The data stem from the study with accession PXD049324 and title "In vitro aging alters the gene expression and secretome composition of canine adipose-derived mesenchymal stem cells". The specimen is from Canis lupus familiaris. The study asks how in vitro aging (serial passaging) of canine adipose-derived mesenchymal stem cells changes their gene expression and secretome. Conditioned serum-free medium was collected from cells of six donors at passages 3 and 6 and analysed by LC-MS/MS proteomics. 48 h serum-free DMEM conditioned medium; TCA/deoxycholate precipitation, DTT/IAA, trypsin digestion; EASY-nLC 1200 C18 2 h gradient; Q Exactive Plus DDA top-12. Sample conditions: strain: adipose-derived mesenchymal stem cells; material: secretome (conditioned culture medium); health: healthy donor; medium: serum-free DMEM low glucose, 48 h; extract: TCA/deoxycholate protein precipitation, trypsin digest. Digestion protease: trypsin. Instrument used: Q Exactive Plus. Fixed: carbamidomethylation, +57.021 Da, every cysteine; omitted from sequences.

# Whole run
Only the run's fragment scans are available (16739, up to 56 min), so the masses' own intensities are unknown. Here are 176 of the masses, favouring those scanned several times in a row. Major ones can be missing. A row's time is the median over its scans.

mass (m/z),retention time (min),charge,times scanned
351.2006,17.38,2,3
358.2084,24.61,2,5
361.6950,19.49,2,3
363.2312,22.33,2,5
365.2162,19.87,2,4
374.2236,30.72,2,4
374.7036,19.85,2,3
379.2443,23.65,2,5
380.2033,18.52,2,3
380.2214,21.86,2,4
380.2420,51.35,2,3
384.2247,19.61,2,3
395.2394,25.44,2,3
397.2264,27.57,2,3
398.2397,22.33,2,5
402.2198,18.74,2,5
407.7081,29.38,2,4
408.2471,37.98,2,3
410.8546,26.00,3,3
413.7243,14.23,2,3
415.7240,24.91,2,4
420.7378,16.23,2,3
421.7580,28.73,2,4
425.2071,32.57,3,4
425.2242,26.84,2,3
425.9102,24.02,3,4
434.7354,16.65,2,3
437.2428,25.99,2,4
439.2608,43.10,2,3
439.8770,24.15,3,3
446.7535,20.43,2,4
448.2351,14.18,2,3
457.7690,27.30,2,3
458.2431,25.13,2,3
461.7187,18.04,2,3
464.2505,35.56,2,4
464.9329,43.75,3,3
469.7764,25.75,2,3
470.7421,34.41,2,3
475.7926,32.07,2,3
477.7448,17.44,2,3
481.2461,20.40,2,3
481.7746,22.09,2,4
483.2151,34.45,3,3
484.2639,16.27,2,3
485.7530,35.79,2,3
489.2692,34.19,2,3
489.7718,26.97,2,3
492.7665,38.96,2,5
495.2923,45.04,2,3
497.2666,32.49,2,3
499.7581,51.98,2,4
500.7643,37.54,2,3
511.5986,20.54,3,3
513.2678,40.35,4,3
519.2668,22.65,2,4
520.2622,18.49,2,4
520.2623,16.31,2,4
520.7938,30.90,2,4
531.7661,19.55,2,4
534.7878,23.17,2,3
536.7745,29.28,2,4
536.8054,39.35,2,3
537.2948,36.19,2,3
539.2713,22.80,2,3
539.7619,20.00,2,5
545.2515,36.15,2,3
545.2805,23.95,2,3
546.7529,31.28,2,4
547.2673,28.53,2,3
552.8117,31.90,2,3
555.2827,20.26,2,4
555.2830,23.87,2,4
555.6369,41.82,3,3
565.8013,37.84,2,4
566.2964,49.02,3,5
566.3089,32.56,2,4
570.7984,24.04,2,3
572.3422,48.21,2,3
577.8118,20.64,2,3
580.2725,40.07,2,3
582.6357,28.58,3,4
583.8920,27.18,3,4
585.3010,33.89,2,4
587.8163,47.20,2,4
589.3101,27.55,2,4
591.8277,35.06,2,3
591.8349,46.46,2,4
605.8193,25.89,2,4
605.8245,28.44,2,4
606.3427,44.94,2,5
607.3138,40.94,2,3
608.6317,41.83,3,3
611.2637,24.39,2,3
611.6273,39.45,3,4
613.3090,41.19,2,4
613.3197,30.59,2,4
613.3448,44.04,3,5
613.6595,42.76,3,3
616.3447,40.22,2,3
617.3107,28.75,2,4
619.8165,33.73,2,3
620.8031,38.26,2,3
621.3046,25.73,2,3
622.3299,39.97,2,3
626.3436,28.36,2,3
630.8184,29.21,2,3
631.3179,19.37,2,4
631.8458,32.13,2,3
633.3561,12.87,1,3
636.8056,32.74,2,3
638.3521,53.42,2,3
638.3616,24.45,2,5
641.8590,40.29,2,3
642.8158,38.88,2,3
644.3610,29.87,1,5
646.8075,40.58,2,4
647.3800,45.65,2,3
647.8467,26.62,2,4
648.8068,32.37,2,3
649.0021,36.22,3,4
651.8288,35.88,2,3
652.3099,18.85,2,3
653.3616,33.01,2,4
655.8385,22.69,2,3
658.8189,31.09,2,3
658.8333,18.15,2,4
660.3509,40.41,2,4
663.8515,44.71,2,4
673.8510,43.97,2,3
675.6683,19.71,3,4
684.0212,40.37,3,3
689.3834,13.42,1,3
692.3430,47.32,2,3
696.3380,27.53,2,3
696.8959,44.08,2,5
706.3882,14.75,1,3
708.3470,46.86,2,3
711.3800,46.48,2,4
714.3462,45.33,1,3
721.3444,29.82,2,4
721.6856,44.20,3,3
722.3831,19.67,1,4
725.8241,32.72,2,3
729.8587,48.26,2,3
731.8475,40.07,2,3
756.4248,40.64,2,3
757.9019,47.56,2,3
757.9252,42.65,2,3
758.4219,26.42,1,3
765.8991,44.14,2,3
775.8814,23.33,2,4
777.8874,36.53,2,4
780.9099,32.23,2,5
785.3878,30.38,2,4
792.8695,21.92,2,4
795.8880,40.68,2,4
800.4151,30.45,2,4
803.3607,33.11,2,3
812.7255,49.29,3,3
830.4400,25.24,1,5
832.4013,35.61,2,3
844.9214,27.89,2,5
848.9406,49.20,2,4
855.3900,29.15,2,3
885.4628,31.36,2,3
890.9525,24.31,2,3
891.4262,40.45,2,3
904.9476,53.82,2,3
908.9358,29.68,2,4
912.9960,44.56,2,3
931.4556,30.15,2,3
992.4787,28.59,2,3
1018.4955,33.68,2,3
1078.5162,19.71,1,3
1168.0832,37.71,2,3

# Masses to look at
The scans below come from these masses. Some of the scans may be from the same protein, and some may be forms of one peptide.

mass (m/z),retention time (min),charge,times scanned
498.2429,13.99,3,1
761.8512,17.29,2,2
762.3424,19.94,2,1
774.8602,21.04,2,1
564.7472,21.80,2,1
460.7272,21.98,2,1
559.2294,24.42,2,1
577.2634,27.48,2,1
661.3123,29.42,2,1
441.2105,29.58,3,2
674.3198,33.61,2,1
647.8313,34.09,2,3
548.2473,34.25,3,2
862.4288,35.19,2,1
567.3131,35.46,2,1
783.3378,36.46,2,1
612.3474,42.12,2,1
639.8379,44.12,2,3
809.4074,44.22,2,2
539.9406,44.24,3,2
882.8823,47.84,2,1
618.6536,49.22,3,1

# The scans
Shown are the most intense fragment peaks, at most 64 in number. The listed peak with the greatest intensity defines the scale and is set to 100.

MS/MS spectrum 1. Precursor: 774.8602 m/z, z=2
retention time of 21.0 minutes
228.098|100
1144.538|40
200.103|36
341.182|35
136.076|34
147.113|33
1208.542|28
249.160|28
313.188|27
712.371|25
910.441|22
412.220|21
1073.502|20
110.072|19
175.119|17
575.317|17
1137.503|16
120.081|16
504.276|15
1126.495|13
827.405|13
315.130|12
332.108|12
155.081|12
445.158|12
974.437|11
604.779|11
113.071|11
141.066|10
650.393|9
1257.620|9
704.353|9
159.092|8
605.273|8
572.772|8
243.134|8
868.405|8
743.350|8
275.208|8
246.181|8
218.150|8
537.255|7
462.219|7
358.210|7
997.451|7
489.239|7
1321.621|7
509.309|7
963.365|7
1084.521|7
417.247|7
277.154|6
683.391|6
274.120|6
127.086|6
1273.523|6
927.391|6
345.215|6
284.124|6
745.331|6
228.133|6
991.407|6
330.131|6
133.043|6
Explained peaks: 147.113 (y1), 246.181 (y2), 417.247 (y4), 504.276 (y5), 575.317 (y6), 712.371 (y7), 827.405 (y8), 974.437 (y9), 1137.503 (y10), 1208.542 (y11), 604.779 (y11(2+)), 1321.621 (y12), 141.066 (b1), 228.098 (b2), 341.182 (b3), 412.220 (b4), 910.441 (y9-CH4SO), 1073.502 (y10-CH4SO), 1144.538 (y11-CH4SO), 572.772 (y11-CH4SO(2+)), 1257.620 (y12-CH4SO), 113.071 (a1), 200.103 (a2), 313.188 (a3), 110.072 (H immonium), 136.076 (Y immonium)
Candidate: [Delta:H(2)C(2)]-NSIAYM[Oxidation]DHASGNVK
Reliability: 90%

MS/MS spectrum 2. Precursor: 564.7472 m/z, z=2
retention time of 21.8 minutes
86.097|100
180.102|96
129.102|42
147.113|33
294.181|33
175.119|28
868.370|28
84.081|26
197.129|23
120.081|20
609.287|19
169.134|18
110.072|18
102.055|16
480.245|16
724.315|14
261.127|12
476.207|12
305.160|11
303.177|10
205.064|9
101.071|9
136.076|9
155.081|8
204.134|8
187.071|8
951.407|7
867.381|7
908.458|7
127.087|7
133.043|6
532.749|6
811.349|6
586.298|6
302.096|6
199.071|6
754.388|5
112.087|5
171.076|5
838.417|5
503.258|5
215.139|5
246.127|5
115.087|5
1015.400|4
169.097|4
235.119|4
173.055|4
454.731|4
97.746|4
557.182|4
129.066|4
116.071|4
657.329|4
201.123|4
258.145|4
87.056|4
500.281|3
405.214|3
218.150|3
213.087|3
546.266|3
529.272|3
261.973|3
Explained peaks: 147.113 (y1), 294.181 (y2), 480.245 (y4), 609.287 (y5), 724.315 (y6), 811.349 (y7), 868.370 (y8), 1015.400 (y9), 261.127 (b2), 129.102 (y1-H2O), 405.214 (y3-H2O), 951.407 (y9-CH4SO), 197.129 (b2-CH4SO), 532.749 (precursor-CH4SO(2+)), 302.096 (int. N[Deamidated]EG), 84.081 (K-NH3 immonium), 86.097 (L/I immonium), 102.055 (E immonium), 120.081 (F immonium)
Candidate: LM[Oxidation]GSN[Deamidated]EGEFK
Reliability: 99%

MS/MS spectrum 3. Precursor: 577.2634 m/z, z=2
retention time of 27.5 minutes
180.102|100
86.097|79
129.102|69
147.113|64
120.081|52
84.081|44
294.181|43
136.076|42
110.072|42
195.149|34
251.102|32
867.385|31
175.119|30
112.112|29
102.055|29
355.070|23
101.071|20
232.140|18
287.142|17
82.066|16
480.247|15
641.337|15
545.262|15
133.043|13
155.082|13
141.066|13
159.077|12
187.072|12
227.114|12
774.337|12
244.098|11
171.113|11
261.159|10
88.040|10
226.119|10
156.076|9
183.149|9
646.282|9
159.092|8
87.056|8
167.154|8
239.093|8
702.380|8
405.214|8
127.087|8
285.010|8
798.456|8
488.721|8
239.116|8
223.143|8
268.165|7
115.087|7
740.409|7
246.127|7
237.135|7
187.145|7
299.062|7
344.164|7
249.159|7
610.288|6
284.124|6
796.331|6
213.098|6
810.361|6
Against scan 2, this peptide measures about 25.03 Da heavier. Shared peaks include that scan's y1, y2 and y4.
Explained peaks: 147.113 (y1), 294.181 (y2), 480.247 (y4), 810.361 (y7), 867.385 (y8), 287.142 (b2), 344.164 (b3), 129.102 (y1-H2O), 405.214 (y3-H2O), 223.143 (b2-CH4SO), 112.112 (a1), 545.262 (precursor-CH4SO(2+)), 84.081 (K-NH3 immonium), 86.097 (L/I immonium), 87.056 (N immonium), 102.055 (E immonium), 120.081 (F immonium)
Candidate: [Delta:H(2)C(2)]-LM[Oxidation]GSNEGEFK
Reliability: 90%

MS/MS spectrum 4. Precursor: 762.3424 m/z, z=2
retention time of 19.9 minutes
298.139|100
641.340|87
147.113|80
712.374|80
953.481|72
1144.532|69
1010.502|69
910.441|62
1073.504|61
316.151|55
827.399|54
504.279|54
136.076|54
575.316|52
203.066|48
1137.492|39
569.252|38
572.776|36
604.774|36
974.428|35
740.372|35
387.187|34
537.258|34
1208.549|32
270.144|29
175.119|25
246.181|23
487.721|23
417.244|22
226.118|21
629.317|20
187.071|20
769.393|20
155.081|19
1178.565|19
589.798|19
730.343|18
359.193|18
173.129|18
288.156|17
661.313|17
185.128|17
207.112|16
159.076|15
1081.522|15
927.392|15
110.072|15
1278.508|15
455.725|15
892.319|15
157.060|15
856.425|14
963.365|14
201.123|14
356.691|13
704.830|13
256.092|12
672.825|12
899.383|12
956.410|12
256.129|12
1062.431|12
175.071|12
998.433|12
Compared with scan 1, this peptide measures about 25.04 Da lighter. The peaks in common include scan 1's y5, y6, y7, y8, y9, y10, y11 and y11(2+). Moved by the same mass: that scan's b2 to 203.066, b3 to 316.151, b4 to 387.187.
Explained peaks: 147.113 (y1), 246.181 (y2), 417.244 (y4), 504.279 (y5), 575.316 (y6), 712.374 (y7), 356.691 (y7(2+)), 827.399 (y8), 974.428 (y9), 487.721 (y9(2+)), 1137.492 (y10), 569.252 (y10(2+)), 1208.549 (y11), 604.774 (y11(2+)), 661.313 (y12(2+)), 704.830 (y13(2+)), 203.066 (b2), 316.151 (b3), 387.187 (b4), 1278.508 (b12), 910.441 (y9-CH4SO), 455.725 (y9-CH4SO(2+)), 1073.504 (y10-CH4SO), 537.258 (y10-CH4SO(2+)), 1144.532 (y11-CH4SO), 572.776 (y11-CH4SO(2+)), 629.317 (y12-CH4SO(2+)), 298.139 (b3-H2O), 956.410 (b9-CH4SO), 175.071 (a2), 288.156 (a3), 359.193 (a4), 730.343 (precursor-CH4SO(2+)), 159.076 (int. AS), 173.129 (int. SI-CO), 185.128 (int. IA), 201.123 (int. SI), 110.072 (H immonium), 136.076 (Y immonium)
Candidate: N[Deamidated]SIAYM[Oxidation]DHASGNVK
Reliability: 99%

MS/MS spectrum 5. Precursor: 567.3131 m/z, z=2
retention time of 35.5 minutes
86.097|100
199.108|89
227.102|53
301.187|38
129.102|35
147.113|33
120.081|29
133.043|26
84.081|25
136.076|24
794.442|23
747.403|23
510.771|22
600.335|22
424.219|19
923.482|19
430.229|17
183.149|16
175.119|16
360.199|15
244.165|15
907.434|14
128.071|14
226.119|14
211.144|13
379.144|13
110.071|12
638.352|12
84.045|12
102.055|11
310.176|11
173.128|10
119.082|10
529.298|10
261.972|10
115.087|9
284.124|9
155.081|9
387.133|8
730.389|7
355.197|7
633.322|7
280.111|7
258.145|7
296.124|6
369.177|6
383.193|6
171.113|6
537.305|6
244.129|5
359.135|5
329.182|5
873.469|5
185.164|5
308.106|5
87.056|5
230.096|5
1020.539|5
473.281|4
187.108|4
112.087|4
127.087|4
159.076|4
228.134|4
Explained peaks: 147.113 (y1), 310.176 (y2), 424.219 (y3), 537.305 (y4), 638.352 (y5), 794.442 (y7), 923.482 (y8), 1020.539 (y9), 510.771 (y9(2+)), 211.144 (b2), 129.102 (y1-H2O), 183.149 (a2), 258.145 (int. GVT), 284.124 (int. PEG), 329.182 (int. TIN), 383.193 (int. PEGV), 84.045 (E-H2O immonium), 84.081 (K-NH3 immonium), 86.097 (L/I immonium), 87.056 (N immonium), 102.055 (E immonium), 136.076 (Y immonium)
Candidate: LPEGVTINYK
Reliability: 99%

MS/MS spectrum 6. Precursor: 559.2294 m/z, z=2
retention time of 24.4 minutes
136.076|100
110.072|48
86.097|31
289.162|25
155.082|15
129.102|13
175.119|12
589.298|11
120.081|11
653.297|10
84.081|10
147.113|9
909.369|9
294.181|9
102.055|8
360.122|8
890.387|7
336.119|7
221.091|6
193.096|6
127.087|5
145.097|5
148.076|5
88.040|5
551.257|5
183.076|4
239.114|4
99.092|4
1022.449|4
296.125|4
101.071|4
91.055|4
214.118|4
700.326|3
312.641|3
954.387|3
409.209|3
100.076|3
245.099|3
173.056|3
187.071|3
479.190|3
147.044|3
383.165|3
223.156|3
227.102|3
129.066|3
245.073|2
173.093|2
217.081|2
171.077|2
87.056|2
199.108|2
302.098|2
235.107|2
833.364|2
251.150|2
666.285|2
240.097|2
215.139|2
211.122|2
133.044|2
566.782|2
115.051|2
Explained peaks: 147.113 (y1), 294.181 (y2), 409.209 (y3), 653.297 (y5), 954.387 (y8), 221.091 (b2), 336.119 (b3), 129.102 (y1-H2O), 589.298 (y5-CH4SO), 833.364 (y7-CH4SO), 890.387 (y8-CH4SO), 193.096 (a2), 302.098 (int. GDE), 360.122 (int. PM[Oxidation]D), 84.081 (K-NH3 immonium), 88.040 (D immonium), 102.055 (E immonium), 120.081 (F immonium), 136.076 (Y immonium)
Candidate: YGDEPM[Oxidation]DFK
Reliability: 80%
Competing matches: YGDEP[Oxidation]MDFK (prob. 10%)
The fragments leave the site open.

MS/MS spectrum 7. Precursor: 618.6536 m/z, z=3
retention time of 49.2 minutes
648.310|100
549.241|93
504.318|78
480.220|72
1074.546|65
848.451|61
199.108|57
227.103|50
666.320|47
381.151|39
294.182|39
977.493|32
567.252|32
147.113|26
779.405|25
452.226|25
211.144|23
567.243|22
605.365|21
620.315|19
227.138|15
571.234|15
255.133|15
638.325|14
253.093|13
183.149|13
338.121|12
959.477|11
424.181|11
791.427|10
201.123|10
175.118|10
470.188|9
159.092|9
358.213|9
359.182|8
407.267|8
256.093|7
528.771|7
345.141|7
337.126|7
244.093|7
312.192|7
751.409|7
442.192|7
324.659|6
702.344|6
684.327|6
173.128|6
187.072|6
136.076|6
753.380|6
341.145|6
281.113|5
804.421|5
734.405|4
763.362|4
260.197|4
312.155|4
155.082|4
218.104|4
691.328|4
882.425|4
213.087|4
Explained peaks: none made
Candidate: not identified

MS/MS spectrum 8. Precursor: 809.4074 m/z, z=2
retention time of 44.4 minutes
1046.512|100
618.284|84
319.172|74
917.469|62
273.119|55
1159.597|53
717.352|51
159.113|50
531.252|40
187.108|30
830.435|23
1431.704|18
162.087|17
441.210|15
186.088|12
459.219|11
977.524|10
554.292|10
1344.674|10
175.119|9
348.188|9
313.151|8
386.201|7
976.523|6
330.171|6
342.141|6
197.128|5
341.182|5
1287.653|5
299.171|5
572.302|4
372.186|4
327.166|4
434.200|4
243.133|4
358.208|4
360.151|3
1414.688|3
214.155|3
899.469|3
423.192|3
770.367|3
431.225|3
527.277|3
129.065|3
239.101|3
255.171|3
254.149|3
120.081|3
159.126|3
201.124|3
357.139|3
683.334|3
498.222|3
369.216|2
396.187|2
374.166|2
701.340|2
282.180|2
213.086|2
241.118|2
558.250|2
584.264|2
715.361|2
Explained peaks: 175.119 (y1), 319.172 (y3), 434.200 (y4), 531.252 (y5), 618.284 (y6), 717.352 (y7), 830.435 (y8), 917.469 (y9), 1046.512 (y10), 1159.597 (y11), 1287.653 (y12), 1344.674 (y13), 1431.704 (y14), 187.108 (b2), 459.219 (b5), 572.302 (b6), 701.340 (b7), 1414.688 (y14-NH3), 313.151 (b4-H2O), 441.210 (b5-H2O), 554.292 (b6-H2O), 683.334 (b7-H2O), 770.367 (b8-H2O), 159.113 (a2), 431.225 (a5), 186.088 (int. GQ), 201.124 (int. SL), 213.086 (int. PD), 243.133 (int. IE), 273.119 (int. SGQ), 299.171 (int. GQI), 357.139 (int. SPDG), 372.186 (int. VSGQ), 386.201 (int. SGQI)
Candidate: SVSGQIESLVSPDGSR
Reliability: 99%

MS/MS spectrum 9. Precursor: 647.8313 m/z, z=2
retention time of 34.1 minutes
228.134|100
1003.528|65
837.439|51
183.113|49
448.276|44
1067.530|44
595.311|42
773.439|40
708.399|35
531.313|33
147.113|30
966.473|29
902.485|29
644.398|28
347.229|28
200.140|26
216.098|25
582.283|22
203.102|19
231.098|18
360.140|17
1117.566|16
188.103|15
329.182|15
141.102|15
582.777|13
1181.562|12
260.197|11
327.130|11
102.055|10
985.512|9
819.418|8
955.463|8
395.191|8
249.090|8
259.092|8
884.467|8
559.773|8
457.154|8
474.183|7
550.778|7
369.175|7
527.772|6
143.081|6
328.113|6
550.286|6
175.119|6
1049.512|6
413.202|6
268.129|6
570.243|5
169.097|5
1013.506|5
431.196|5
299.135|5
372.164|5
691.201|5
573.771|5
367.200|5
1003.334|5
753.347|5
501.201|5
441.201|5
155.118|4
Explained peaks: 147.113 (y1), 260.197 (y2), 347.229 (y3), 448.276 (y4), 595.311 (y5), 708.399 (y6), 837.439 (y7), 966.473 (y8), 1067.530 (y9), 1181.562 (y10), 228.134 (b2), 329.182 (b3), 531.313 (y5-CH4SO), 644.398 (y6-CH4SO), 773.439 (y7-CH4SO), 902.485 (y8-CH4SO), 1003.528 (y9-CH4SO), 1049.512 (y9-H2O), 582.283 (y10-H2O(2+)), 582.777 (y10-NH3(2+)), 441.201 (b4-NH3), 570.243 (b5-NH3), 200.140 (a2), 188.103 (int. NT-CO), 203.102 (int. TE-CO), 216.098 (int. NT), 231.098 (int. TE), 249.090 (int. M[Oxidation]T), 259.092 (int. EE), 360.140 (int. TEE), 474.183 (int. NTEE), 102.055 (E immonium)
Candidate: INTEEIM[Oxidation]TSLK
Reliability: 99%

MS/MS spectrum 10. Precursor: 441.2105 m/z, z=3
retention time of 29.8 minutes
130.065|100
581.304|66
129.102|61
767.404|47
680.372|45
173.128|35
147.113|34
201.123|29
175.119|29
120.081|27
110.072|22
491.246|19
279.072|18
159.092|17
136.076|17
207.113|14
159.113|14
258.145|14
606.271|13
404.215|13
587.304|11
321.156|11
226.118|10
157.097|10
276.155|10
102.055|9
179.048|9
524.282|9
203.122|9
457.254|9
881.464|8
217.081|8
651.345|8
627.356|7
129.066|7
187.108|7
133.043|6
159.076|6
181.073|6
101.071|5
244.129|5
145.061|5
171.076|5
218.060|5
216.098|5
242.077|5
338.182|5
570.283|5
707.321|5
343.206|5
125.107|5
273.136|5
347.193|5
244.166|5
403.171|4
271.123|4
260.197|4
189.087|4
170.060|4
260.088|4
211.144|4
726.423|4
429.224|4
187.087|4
Explained peaks: 147.113 (y1), 276.155 (y2), 347.193 (y3), 404.215 (y4), 491.246 (y5), 606.271 (y6), 707.321 (y7), 429.224 (b3), 129.102 (y1-H2O), 258.145 (y2-H2O), 226.118 (b2-NH3), 102.055 (E immonium), 159.092 (W immonium)
Candidate: KNWWTDSGAEK
Reliability: 99%

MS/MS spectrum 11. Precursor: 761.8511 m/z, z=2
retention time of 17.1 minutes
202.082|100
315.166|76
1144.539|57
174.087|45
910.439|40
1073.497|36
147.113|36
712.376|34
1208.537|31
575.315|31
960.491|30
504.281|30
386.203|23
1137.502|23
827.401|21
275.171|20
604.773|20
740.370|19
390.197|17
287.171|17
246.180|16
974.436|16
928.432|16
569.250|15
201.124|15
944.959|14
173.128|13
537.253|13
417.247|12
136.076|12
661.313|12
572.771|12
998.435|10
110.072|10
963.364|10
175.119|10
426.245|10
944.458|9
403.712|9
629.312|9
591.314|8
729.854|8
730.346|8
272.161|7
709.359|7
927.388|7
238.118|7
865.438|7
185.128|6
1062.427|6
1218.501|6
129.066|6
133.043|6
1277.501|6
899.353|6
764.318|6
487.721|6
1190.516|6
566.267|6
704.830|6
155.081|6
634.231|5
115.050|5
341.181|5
Compared with scan 4, the neutral mass is about 0.98 Da lighter. Recurring here: that scan's y9, y9(2+), y10, y10(2+), y11, y11(2+), y12(2+) and y13(2+). Moved by the same mass: that scan's b2 to 202.082, b3 to 315.166, b4 to 386.203.
Explained peaks: 147.113 (y1), 246.180 (y2), 417.247 (y4), 504.281 (y5), 575.315 (y6), 712.376 (y7), 827.401 (y8), 974.436 (y9), 487.721 (y9(2+)), 1137.502 (y10), 569.250 (y10(2+)), 1208.537 (y11), 604.773 (y11(2+)), 661.313 (y12(2+)), 704.830 (y13(2+)), 202.082 (b2), 315.166 (b3), 386.203 (b4), 910.439 (y9-CH4SO), 1073.497 (y10-CH4SO), 537.253 (y10-CH4SO(2+)), 1144.539 (y11-CH4SO), 1190.516 (y11-H2O), 572.771 (y11-CH4SO(2+)), 629.312 (y12-CH4SO(2+)), 174.087 (a2), 287.171 (a3), 729.854 (precursor-CH4SO(2+)), 173.128 (int. SI-CO), 185.128 (int. IA), 201.124 (int. SI), 272.161 (int. SIA), 110.072 (H immonium), 136.076 (Y immonium)
Candidate: NSIAYM[Oxidation]DHASGNVK
Reliability: 99%

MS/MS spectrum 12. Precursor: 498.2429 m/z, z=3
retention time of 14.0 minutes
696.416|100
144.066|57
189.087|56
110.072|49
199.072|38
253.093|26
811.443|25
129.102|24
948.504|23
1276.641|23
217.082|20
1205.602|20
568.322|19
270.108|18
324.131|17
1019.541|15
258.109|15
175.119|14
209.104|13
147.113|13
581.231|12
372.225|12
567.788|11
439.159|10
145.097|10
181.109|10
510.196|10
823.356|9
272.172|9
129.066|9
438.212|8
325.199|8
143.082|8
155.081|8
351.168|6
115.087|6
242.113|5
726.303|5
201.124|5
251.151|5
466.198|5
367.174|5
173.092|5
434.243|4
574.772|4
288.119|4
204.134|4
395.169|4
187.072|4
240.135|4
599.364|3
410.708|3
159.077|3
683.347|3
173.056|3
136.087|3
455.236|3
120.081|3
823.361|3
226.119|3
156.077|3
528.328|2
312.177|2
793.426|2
Explained peaks: 147.113 (y1), 372.225 (y4), 528.328 (y5), 599.364 (y6), 696.416 (y7), 811.443 (y8), 948.504 (y9), 1019.541 (y10), 567.788 (y11(2+)), 1205.602 (y12), 1276.641 (y13), 217.082 (b2), 288.119 (b3), 129.102 (y1-H2O), 201.124 (y2-NH3), 793.426 (y8-H2O), 199.072 (b2-H2O), 270.108 (b3-H2O), 189.087 (a2), 115.087 (int. AA-CO), 129.066 (int. GA), 143.082 (int. AA), 145.097 (int. TA-CO), 155.081 (int. PG), 159.077 (int. AD-CO), 173.092 (int. TA), 181.109 (int. AH-CO), 187.072 (int. AD), 209.104 (int. AH), 226.119 (int. PGA), 253.093 (int. HD), 258.109 (int. AAD), 324.131 (int. DAH), 325.199 (int. PAR), 395.169 (int. ADAH), 439.159 (int. DAHD), 110.072 (H immonium)
Candidate: DTAADAHDPARPGAK
Reliability: 99%

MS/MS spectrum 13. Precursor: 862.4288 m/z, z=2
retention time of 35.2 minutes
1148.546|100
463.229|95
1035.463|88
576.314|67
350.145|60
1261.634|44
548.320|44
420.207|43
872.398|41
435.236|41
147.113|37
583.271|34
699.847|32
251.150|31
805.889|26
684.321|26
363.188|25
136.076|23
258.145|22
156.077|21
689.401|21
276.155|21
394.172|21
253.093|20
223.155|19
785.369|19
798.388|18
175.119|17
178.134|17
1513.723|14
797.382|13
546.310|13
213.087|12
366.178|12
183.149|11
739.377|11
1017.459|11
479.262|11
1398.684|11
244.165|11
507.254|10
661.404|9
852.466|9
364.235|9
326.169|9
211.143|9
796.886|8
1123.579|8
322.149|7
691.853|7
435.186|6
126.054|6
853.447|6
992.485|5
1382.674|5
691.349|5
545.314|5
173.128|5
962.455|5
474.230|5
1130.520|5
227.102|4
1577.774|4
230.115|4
Explained peaks: 147.113 (y1), 276.155 (y2), 363.188 (y3), 420.207 (y4), 583.271 (y5), 684.321 (y6), 785.369 (y7), 872.398 (y8), 1035.463 (y9), 1148.546 (y10), 1261.634 (y11), 1398.684 (y12), 699.847 (y12(2+)), 1513.723 (y13), 805.889 (y14(2+)), 211.143 (b2), 326.169 (b3), 463.229 (b4), 576.314 (b5), 689.401 (b6), 852.466 (b7), 258.145 (y2-H2O), 1017.459 (y9-H2O), 796.886 (y14-H2O(2+)), 797.382 (y14-NH3(2+)), 1123.579 (b10-H2O), 183.149 (a2), 435.236 (a4), 548.320 (a5), 661.404 (a6), 213.087 (int. PD), 223.155 (int. HL-CO), 251.150 (int. HL), 253.093 (int. DH), 350.145 (int. PDH), 364.235 (int. HLI), 366.178 (int. DHL), 479.262 (int. DHLI), 739.377 (int. PDHLIY), 136.076 (Y immonium)
Candidate: IPDHLIYSTTYGSEK
Reliability: 99%

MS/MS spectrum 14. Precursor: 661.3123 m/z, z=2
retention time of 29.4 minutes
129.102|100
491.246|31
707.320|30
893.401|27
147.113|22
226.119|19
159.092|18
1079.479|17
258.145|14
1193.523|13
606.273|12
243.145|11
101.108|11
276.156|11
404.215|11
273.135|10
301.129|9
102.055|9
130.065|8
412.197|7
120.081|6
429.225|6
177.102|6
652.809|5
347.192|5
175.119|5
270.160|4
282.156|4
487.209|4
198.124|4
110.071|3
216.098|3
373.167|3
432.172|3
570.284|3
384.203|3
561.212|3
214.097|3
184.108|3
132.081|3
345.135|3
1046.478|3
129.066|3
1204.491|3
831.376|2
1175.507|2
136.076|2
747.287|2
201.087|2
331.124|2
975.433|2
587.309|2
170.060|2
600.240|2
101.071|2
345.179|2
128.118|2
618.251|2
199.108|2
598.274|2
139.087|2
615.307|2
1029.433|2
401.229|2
The same neutral mass as scan 10, at another charge and at about the same time. Shared peaks include that scan's b3, y1, y2, y3, y4, y5, y6 and y7.
Explained peaks: 147.113 (y1), 276.156 (y2), 347.192 (y3), 404.215 (y4), 491.246 (y5), 606.273 (y6), 707.320 (y7), 893.401 (y8), 1079.479 (y9), 1193.523 (y10), 243.145 (b2), 429.225 (b3), 615.307 (b4), 831.376 (b6), 975.433 (b8), 1046.478 (b9), 1175.507 (b10), 129.102 (y1-H2O), 258.145 (y2-H2O), 226.119 (b2-NH3), 412.197 (b3-NH3), 598.274 (b4-NH3), 101.108 (a1), 401.229 (a3), 587.309 (a4), 101.071 (int. GA-CO), 129.066 (int. GA), 201.087 (int. AE), 216.098 (int. SGA), 273.135 (int. NW-CO), 301.129 (int. NW), 331.124 (int. DSGA), 373.167 (int. WW), 487.209 (int. NWW), 102.055 (E immonium), 159.092 (W immonium)
Candidate: KNWWTDSGAEK
Reliability: 99%

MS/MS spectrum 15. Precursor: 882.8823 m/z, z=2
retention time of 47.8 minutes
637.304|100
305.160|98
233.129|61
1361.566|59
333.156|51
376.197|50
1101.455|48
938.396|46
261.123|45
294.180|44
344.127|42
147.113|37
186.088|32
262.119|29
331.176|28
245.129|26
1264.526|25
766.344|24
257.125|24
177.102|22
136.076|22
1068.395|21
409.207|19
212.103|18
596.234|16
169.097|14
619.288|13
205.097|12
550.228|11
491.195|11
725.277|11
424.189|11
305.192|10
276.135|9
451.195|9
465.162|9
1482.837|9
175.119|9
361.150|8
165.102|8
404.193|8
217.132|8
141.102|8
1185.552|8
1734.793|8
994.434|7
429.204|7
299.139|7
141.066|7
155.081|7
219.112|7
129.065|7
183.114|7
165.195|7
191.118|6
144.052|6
Explained peaks: 147.113 (y1), 294.180 (y2), 409.207 (y3), 637.304 (y5), 766.344 (y6), 938.396 (y8), 1101.455 (y9), 1264.526 (y10), 1361.566 (y11), 129.065 (b2), 186.088 (b3), 333.156 (b4), 404.193 (b5), 619.288 (y5-H2O), 305.160 (a4), 376.197 (a5), 141.102 (int. AP-CO), 169.097 (int. AP), 177.102 (int. GF-CO), 191.118 (int. FA-CO), 205.097 (int. GF), 219.112 (int. FA), 233.129 (int. PY-CO), 261.123 (int. PY), 262.119 (int. GGF), 276.135 (int. GFA), 344.127 (int. PMD), 424.189 (int. PYY), 465.162 (int. YGDE), 491.195 (int. PMDF), 596.234 (int. PYYGD), 725.277 (int. PYYGDE), 136.076 (Y immonium)
Candidate: AGGFAPYYGDEPMDFK
Reliability: 99%

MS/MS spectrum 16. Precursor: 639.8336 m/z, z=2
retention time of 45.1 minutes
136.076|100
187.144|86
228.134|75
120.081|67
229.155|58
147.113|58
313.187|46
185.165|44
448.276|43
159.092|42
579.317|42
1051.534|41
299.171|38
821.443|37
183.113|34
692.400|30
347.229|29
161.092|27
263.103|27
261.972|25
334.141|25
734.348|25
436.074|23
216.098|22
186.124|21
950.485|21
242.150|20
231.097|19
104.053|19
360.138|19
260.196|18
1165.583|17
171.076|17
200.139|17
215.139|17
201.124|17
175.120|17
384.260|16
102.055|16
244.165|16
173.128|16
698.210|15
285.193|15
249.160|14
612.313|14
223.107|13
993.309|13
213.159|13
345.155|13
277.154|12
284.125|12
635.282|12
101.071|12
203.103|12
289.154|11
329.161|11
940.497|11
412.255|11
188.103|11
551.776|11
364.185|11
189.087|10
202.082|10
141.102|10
Relative to scan 9, this peptide measures about 16.00 Da lighter. The peaks in common include that scan's b2, y1, y2, y3 and y4. Moved by the same mass: that scan's y5 to 579.317, y6 to 692.400, y7 to 821.443, y8 to 950.485, y9 to 1051.534.
Explained peaks: 147.113 (y1), 260.196 (y2), 347.229 (y3), 448.276 (y4), 579.317 (y5), 692.400 (y6), 821.443 (y7), 950.485 (y8), 1051.534 (y9), 1165.583 (y10), 228.134 (b2), 200.139 (a2), 360.138 (int. TEE), 102.055 (E immonium), 104.053 (M immonium)
Candidate: INTEEIMTSLK
Reliability: 99%

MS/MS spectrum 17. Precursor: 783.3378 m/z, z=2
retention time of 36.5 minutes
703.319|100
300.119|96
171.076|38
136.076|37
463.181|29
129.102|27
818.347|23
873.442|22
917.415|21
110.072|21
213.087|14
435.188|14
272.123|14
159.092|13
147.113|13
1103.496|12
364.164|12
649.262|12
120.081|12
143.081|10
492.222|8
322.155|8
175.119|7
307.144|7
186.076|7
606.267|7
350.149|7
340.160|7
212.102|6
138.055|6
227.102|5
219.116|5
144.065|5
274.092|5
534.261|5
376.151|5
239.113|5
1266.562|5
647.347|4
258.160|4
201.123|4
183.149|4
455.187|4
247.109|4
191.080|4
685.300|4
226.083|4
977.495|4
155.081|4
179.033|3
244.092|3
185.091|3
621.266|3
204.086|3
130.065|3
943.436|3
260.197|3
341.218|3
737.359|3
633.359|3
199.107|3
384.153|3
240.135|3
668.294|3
Explained peaks: 147.113 (y1), 307.144 (y2), 364.164 (y3), 492.222 (y4), 606.267 (y5), 703.319 (y6), 818.347 (y7), 917.415 (y8), 1103.496 (y9), 1266.562 (y10), 171.076 (b2), 300.119 (b3), 463.181 (b4), 649.262 (b5), 129.102 (y1-H2O), 143.081 (a2), 272.123 (a3), 435.188 (a4), 621.266 (a5), 185.091 (int. DP-CO), 212.102 (int. PN), 213.087 (int. DP), 322.155 (int. YW-CO), 340.160 (int. PNQ), 350.149 (int. YW), 455.187 (int. DPNQ), 136.076 (Y immonium), 159.092 (W immonium)
Candidate: [Delta:H(2)C(2)]-SGEYWVDPNQGCK
Reliability: 90%

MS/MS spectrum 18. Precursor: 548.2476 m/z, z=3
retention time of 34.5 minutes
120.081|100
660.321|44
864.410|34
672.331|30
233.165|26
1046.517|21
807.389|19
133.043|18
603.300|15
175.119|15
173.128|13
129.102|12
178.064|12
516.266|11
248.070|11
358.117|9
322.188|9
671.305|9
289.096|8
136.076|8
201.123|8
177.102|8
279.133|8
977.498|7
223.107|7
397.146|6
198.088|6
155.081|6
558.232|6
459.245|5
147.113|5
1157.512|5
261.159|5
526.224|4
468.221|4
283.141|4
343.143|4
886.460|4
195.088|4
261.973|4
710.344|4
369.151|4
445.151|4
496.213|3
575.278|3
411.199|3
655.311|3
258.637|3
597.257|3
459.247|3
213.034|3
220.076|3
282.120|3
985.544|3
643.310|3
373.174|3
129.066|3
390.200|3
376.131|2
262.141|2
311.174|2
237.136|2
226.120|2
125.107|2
Explained peaks: none made
Candidate: unassigned

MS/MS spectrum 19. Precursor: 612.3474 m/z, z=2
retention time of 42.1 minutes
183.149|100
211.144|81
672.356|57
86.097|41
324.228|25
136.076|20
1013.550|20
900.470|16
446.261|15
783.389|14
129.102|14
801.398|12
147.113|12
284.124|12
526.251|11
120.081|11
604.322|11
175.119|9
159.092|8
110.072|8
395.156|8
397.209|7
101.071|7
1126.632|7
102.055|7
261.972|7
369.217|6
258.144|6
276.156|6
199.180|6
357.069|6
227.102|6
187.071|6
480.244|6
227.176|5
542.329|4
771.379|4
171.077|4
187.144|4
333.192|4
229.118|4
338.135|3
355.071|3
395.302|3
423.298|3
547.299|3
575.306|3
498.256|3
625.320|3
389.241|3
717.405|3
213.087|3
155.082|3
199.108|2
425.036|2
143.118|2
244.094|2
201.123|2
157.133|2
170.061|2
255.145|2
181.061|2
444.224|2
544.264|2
Explained peaks: 147.113 (y1), 276.156 (y2), 389.241 (y3), 446.261 (y4), 575.306 (y5), 672.356 (y6), 801.398 (y7), 900.470 (y8), 1013.550 (y9), 1126.632 (y10), 211.144 (b2), 324.228 (b3), 423.298 (b4), 129.102 (y1-H2O), 258.144 (y2-H2O), 783.389 (y7-H2O), 183.149 (a2), 395.302 (a4), 187.071 (int. EG), 199.108 (int. EP-CO), 199.180 (int. LL-CO), 201.123 (int. VE-CO), 227.102 (int. EP), 227.176 (int. LL), 229.118 (int. VE), 284.124 (int. PEG), 397.209 (int. PEGL), 526.251 (int. PEGLE), 86.097 (L/I immonium), 102.055 (E immonium)
Candidate: PLLVEPEGLEK
Reliability: 85%
Competing matches: PLLVEPEGIEK (prob. 15%)
The sequence fits with Ile and with Leu.

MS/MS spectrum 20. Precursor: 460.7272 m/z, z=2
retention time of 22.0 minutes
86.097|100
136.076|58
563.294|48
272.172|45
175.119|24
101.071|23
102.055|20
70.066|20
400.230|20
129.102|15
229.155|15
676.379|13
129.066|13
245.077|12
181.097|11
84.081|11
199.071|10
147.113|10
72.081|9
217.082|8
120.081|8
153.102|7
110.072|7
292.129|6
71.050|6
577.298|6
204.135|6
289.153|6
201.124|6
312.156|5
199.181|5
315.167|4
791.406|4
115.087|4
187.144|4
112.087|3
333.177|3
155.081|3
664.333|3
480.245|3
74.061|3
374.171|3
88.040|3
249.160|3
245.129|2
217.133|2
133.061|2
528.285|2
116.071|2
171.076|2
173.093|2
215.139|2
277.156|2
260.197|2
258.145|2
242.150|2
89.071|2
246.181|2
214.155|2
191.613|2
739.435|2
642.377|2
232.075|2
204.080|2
Explained peaks: 175.119 (y1), 272.172 (y2), 400.230 (y3), 563.294 (y4), 676.379 (y5), 791.406 (y6), 245.077 (b2), 102.055 (a1), 217.082 (a2), 249.160 (int. IY-CO), 277.156 (int. IY), 292.129 (int. YQ), 70.066 (P immonium), 86.097 (L/I immonium), 88.040 (D immonium), 101.071 (Q immonium), 112.087 (R-NH3 immonium), 136.076 (Y immonium)
Candidate: EDIYQPR
Reliability: 99%

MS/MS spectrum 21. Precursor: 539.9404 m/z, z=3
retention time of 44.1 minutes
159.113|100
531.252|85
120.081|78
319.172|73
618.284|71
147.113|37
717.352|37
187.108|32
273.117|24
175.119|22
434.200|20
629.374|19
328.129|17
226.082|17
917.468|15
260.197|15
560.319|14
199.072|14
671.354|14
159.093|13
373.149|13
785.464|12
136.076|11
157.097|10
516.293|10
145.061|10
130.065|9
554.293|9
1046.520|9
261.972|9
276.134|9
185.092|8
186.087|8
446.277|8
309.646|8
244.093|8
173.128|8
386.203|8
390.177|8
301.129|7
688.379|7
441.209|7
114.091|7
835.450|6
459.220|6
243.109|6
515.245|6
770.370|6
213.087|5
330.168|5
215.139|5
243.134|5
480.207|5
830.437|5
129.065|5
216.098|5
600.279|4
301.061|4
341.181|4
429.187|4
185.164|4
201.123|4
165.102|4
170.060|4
The same neutral mass as scan 8, at another charge and at about the same time. Shared peaks include that scan's y3, y4, y5, y6, y7, y8, y9 and y10.
Explained peaks: 175.119 (y1), 319.172 (y3), 434.200 (y4), 531.252 (y5), 618.284 (y6), 309.646 (y6(2+)), 717.352 (y7), 830.437 (y8), 917.468 (y9), 1046.520 (y10), 187.108 (b2), 459.220 (b5), 600.279 (y6-H2O), 301.129 (y6-NH3(2+)), 515.245 (y10-NH3(2+)), 441.209 (b5-H2O), 554.293 (b6-H2O), 770.370 (b8-H2O), 159.113 (a2), 145.061 (int. SG), 157.097 (int. SP-CO), 173.128 (int. SL-CO), 185.092 (int. SP), 186.087 (int. GQ), 201.123 (int. SL), 213.087 (int. PD), 215.139 (int. IE-CO), 243.134 (int. IE), 273.117 (int. SGQ), 330.168 (int. IES), 386.203 (int. SGQI)
Candidate: SVSGQIESLVSPDGSR
Reliability: 99%

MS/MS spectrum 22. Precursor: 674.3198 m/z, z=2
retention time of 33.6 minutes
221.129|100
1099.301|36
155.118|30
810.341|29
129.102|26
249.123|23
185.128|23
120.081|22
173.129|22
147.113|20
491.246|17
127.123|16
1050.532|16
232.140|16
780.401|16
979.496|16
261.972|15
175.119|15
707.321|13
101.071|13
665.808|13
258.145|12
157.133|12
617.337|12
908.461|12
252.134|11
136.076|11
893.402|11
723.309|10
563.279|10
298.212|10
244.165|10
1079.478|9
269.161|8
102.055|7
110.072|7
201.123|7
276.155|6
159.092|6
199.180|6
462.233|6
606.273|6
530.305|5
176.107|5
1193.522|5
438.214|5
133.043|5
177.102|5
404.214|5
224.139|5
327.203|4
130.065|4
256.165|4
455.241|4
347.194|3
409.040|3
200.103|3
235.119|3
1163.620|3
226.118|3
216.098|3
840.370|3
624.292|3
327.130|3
Compared with scan 14, this peptide measures about 26.01 Da heavier. Recurring here: that scan's y3, y4, y5, y6, y7, y8, y9 and y10. Shifted by that mass: that scan's b2 to 269.161, b3 to 455.241.
Explained peaks: 147.113 (y1), 276.155 (y2), 347.194 (y3), 404.214 (y4), 491.246 (y5), 606.273 (y6), 707.321 (y7), 893.402 (y8), 1079.478 (y9), 1193.522 (y10), 155.118 (b1), 269.161 (b2), 455.241 (b3), 129.102 (y1-H2O), 258.145 (y2-H2O), 252.134 (b2-NH3), 438.214 (b3-NH3), 624.292 (b4-NH3), 840.370 (b6-NH3), 127.123 (a1), 665.808 (precursor-NH3(2+)), 216.098 (int. SGA), 102.055 (E immonium), 159.092 (W immonium)
Candidate: [Delta:H(2)C(2)]-KNWWTDSGAEK
Reliability: 90%

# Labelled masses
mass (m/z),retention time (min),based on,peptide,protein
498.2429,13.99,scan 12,DTAADAHDPARPGAK,"A2M of Bos taurus, a contaminant"
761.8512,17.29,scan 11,NSIAYM[Oxidation]DHASGNVK,COL3A1
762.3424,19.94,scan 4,N[Deamidated]SIAYM[Oxidation]DHASGNVK,COL3A1
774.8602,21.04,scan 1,[Delta:H(2)C(2)]-NSIAYM[Oxidation]DHASGNVK,COL3A1
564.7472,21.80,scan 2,LM[Oxidation]GSN[Deamidated]EGEFK,COL3A1
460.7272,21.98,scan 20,EDIYQPR,"A2M of Bos taurus, a contaminant"
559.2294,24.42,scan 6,YGDEPM[Oxidation]DFK (site uncertain),COL3A1
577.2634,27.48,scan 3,[Delta:H(2)C(2)]-LM[Oxidation]GSNEGEFK,COL3A1
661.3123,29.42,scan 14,KNWWTDSGAEK,COL3A1
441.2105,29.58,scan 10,KNWWTDSGAEK,COL3A1
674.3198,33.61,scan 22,[Delta:H(2)C(2)]-KNWWTDSGAEK,COL3A1
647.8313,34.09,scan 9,INTEEIM[Oxidation]TSLK,COL3A1
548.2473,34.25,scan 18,unknown,-
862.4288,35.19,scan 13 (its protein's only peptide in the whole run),IPDHLIYSTTYGSEK,IL1RL1 (rests on one peptide)
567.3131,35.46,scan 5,LPEGVTINYK,ITGB1
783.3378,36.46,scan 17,[Delta:H(2)C(2)]-SGEYWVDPNQGCK,COL3A1
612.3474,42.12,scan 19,PLLVEPEGLEK,"A2M of Bos taurus, a contaminant"
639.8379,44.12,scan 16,INTEEIMTSLK,COL3A1
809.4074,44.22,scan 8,SVSGQIESLVSPDGSR,COL3A1
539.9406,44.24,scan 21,SVSGQIESLVSPDGSR,COL3A1
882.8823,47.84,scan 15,AGGFAPYYGDEPMDFK,COL3A1
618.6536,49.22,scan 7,unknown,-

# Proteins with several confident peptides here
- Scans 1, 2, 3, 4, 6, 8, 9, 10, 11, 14, 15, 16, 17, 21 and 22: 8 peptides of Collagen type III alpha 1 chain (COL3A1, A0A8C0MYN9). These scans cover residues 1212-1254, 1273-1285, 1312-1322, 1373-1386 and 1391-1400 of its 1465 residues.
- Scans 12, 19 and 20: 3 peptides of Alpha-2-macroglobulin (A2M, Q7SIH1, Bos taurus), a common contaminant. These scans cover residues 903-913, 949-963 and 1231-1237 of its 1510 residues.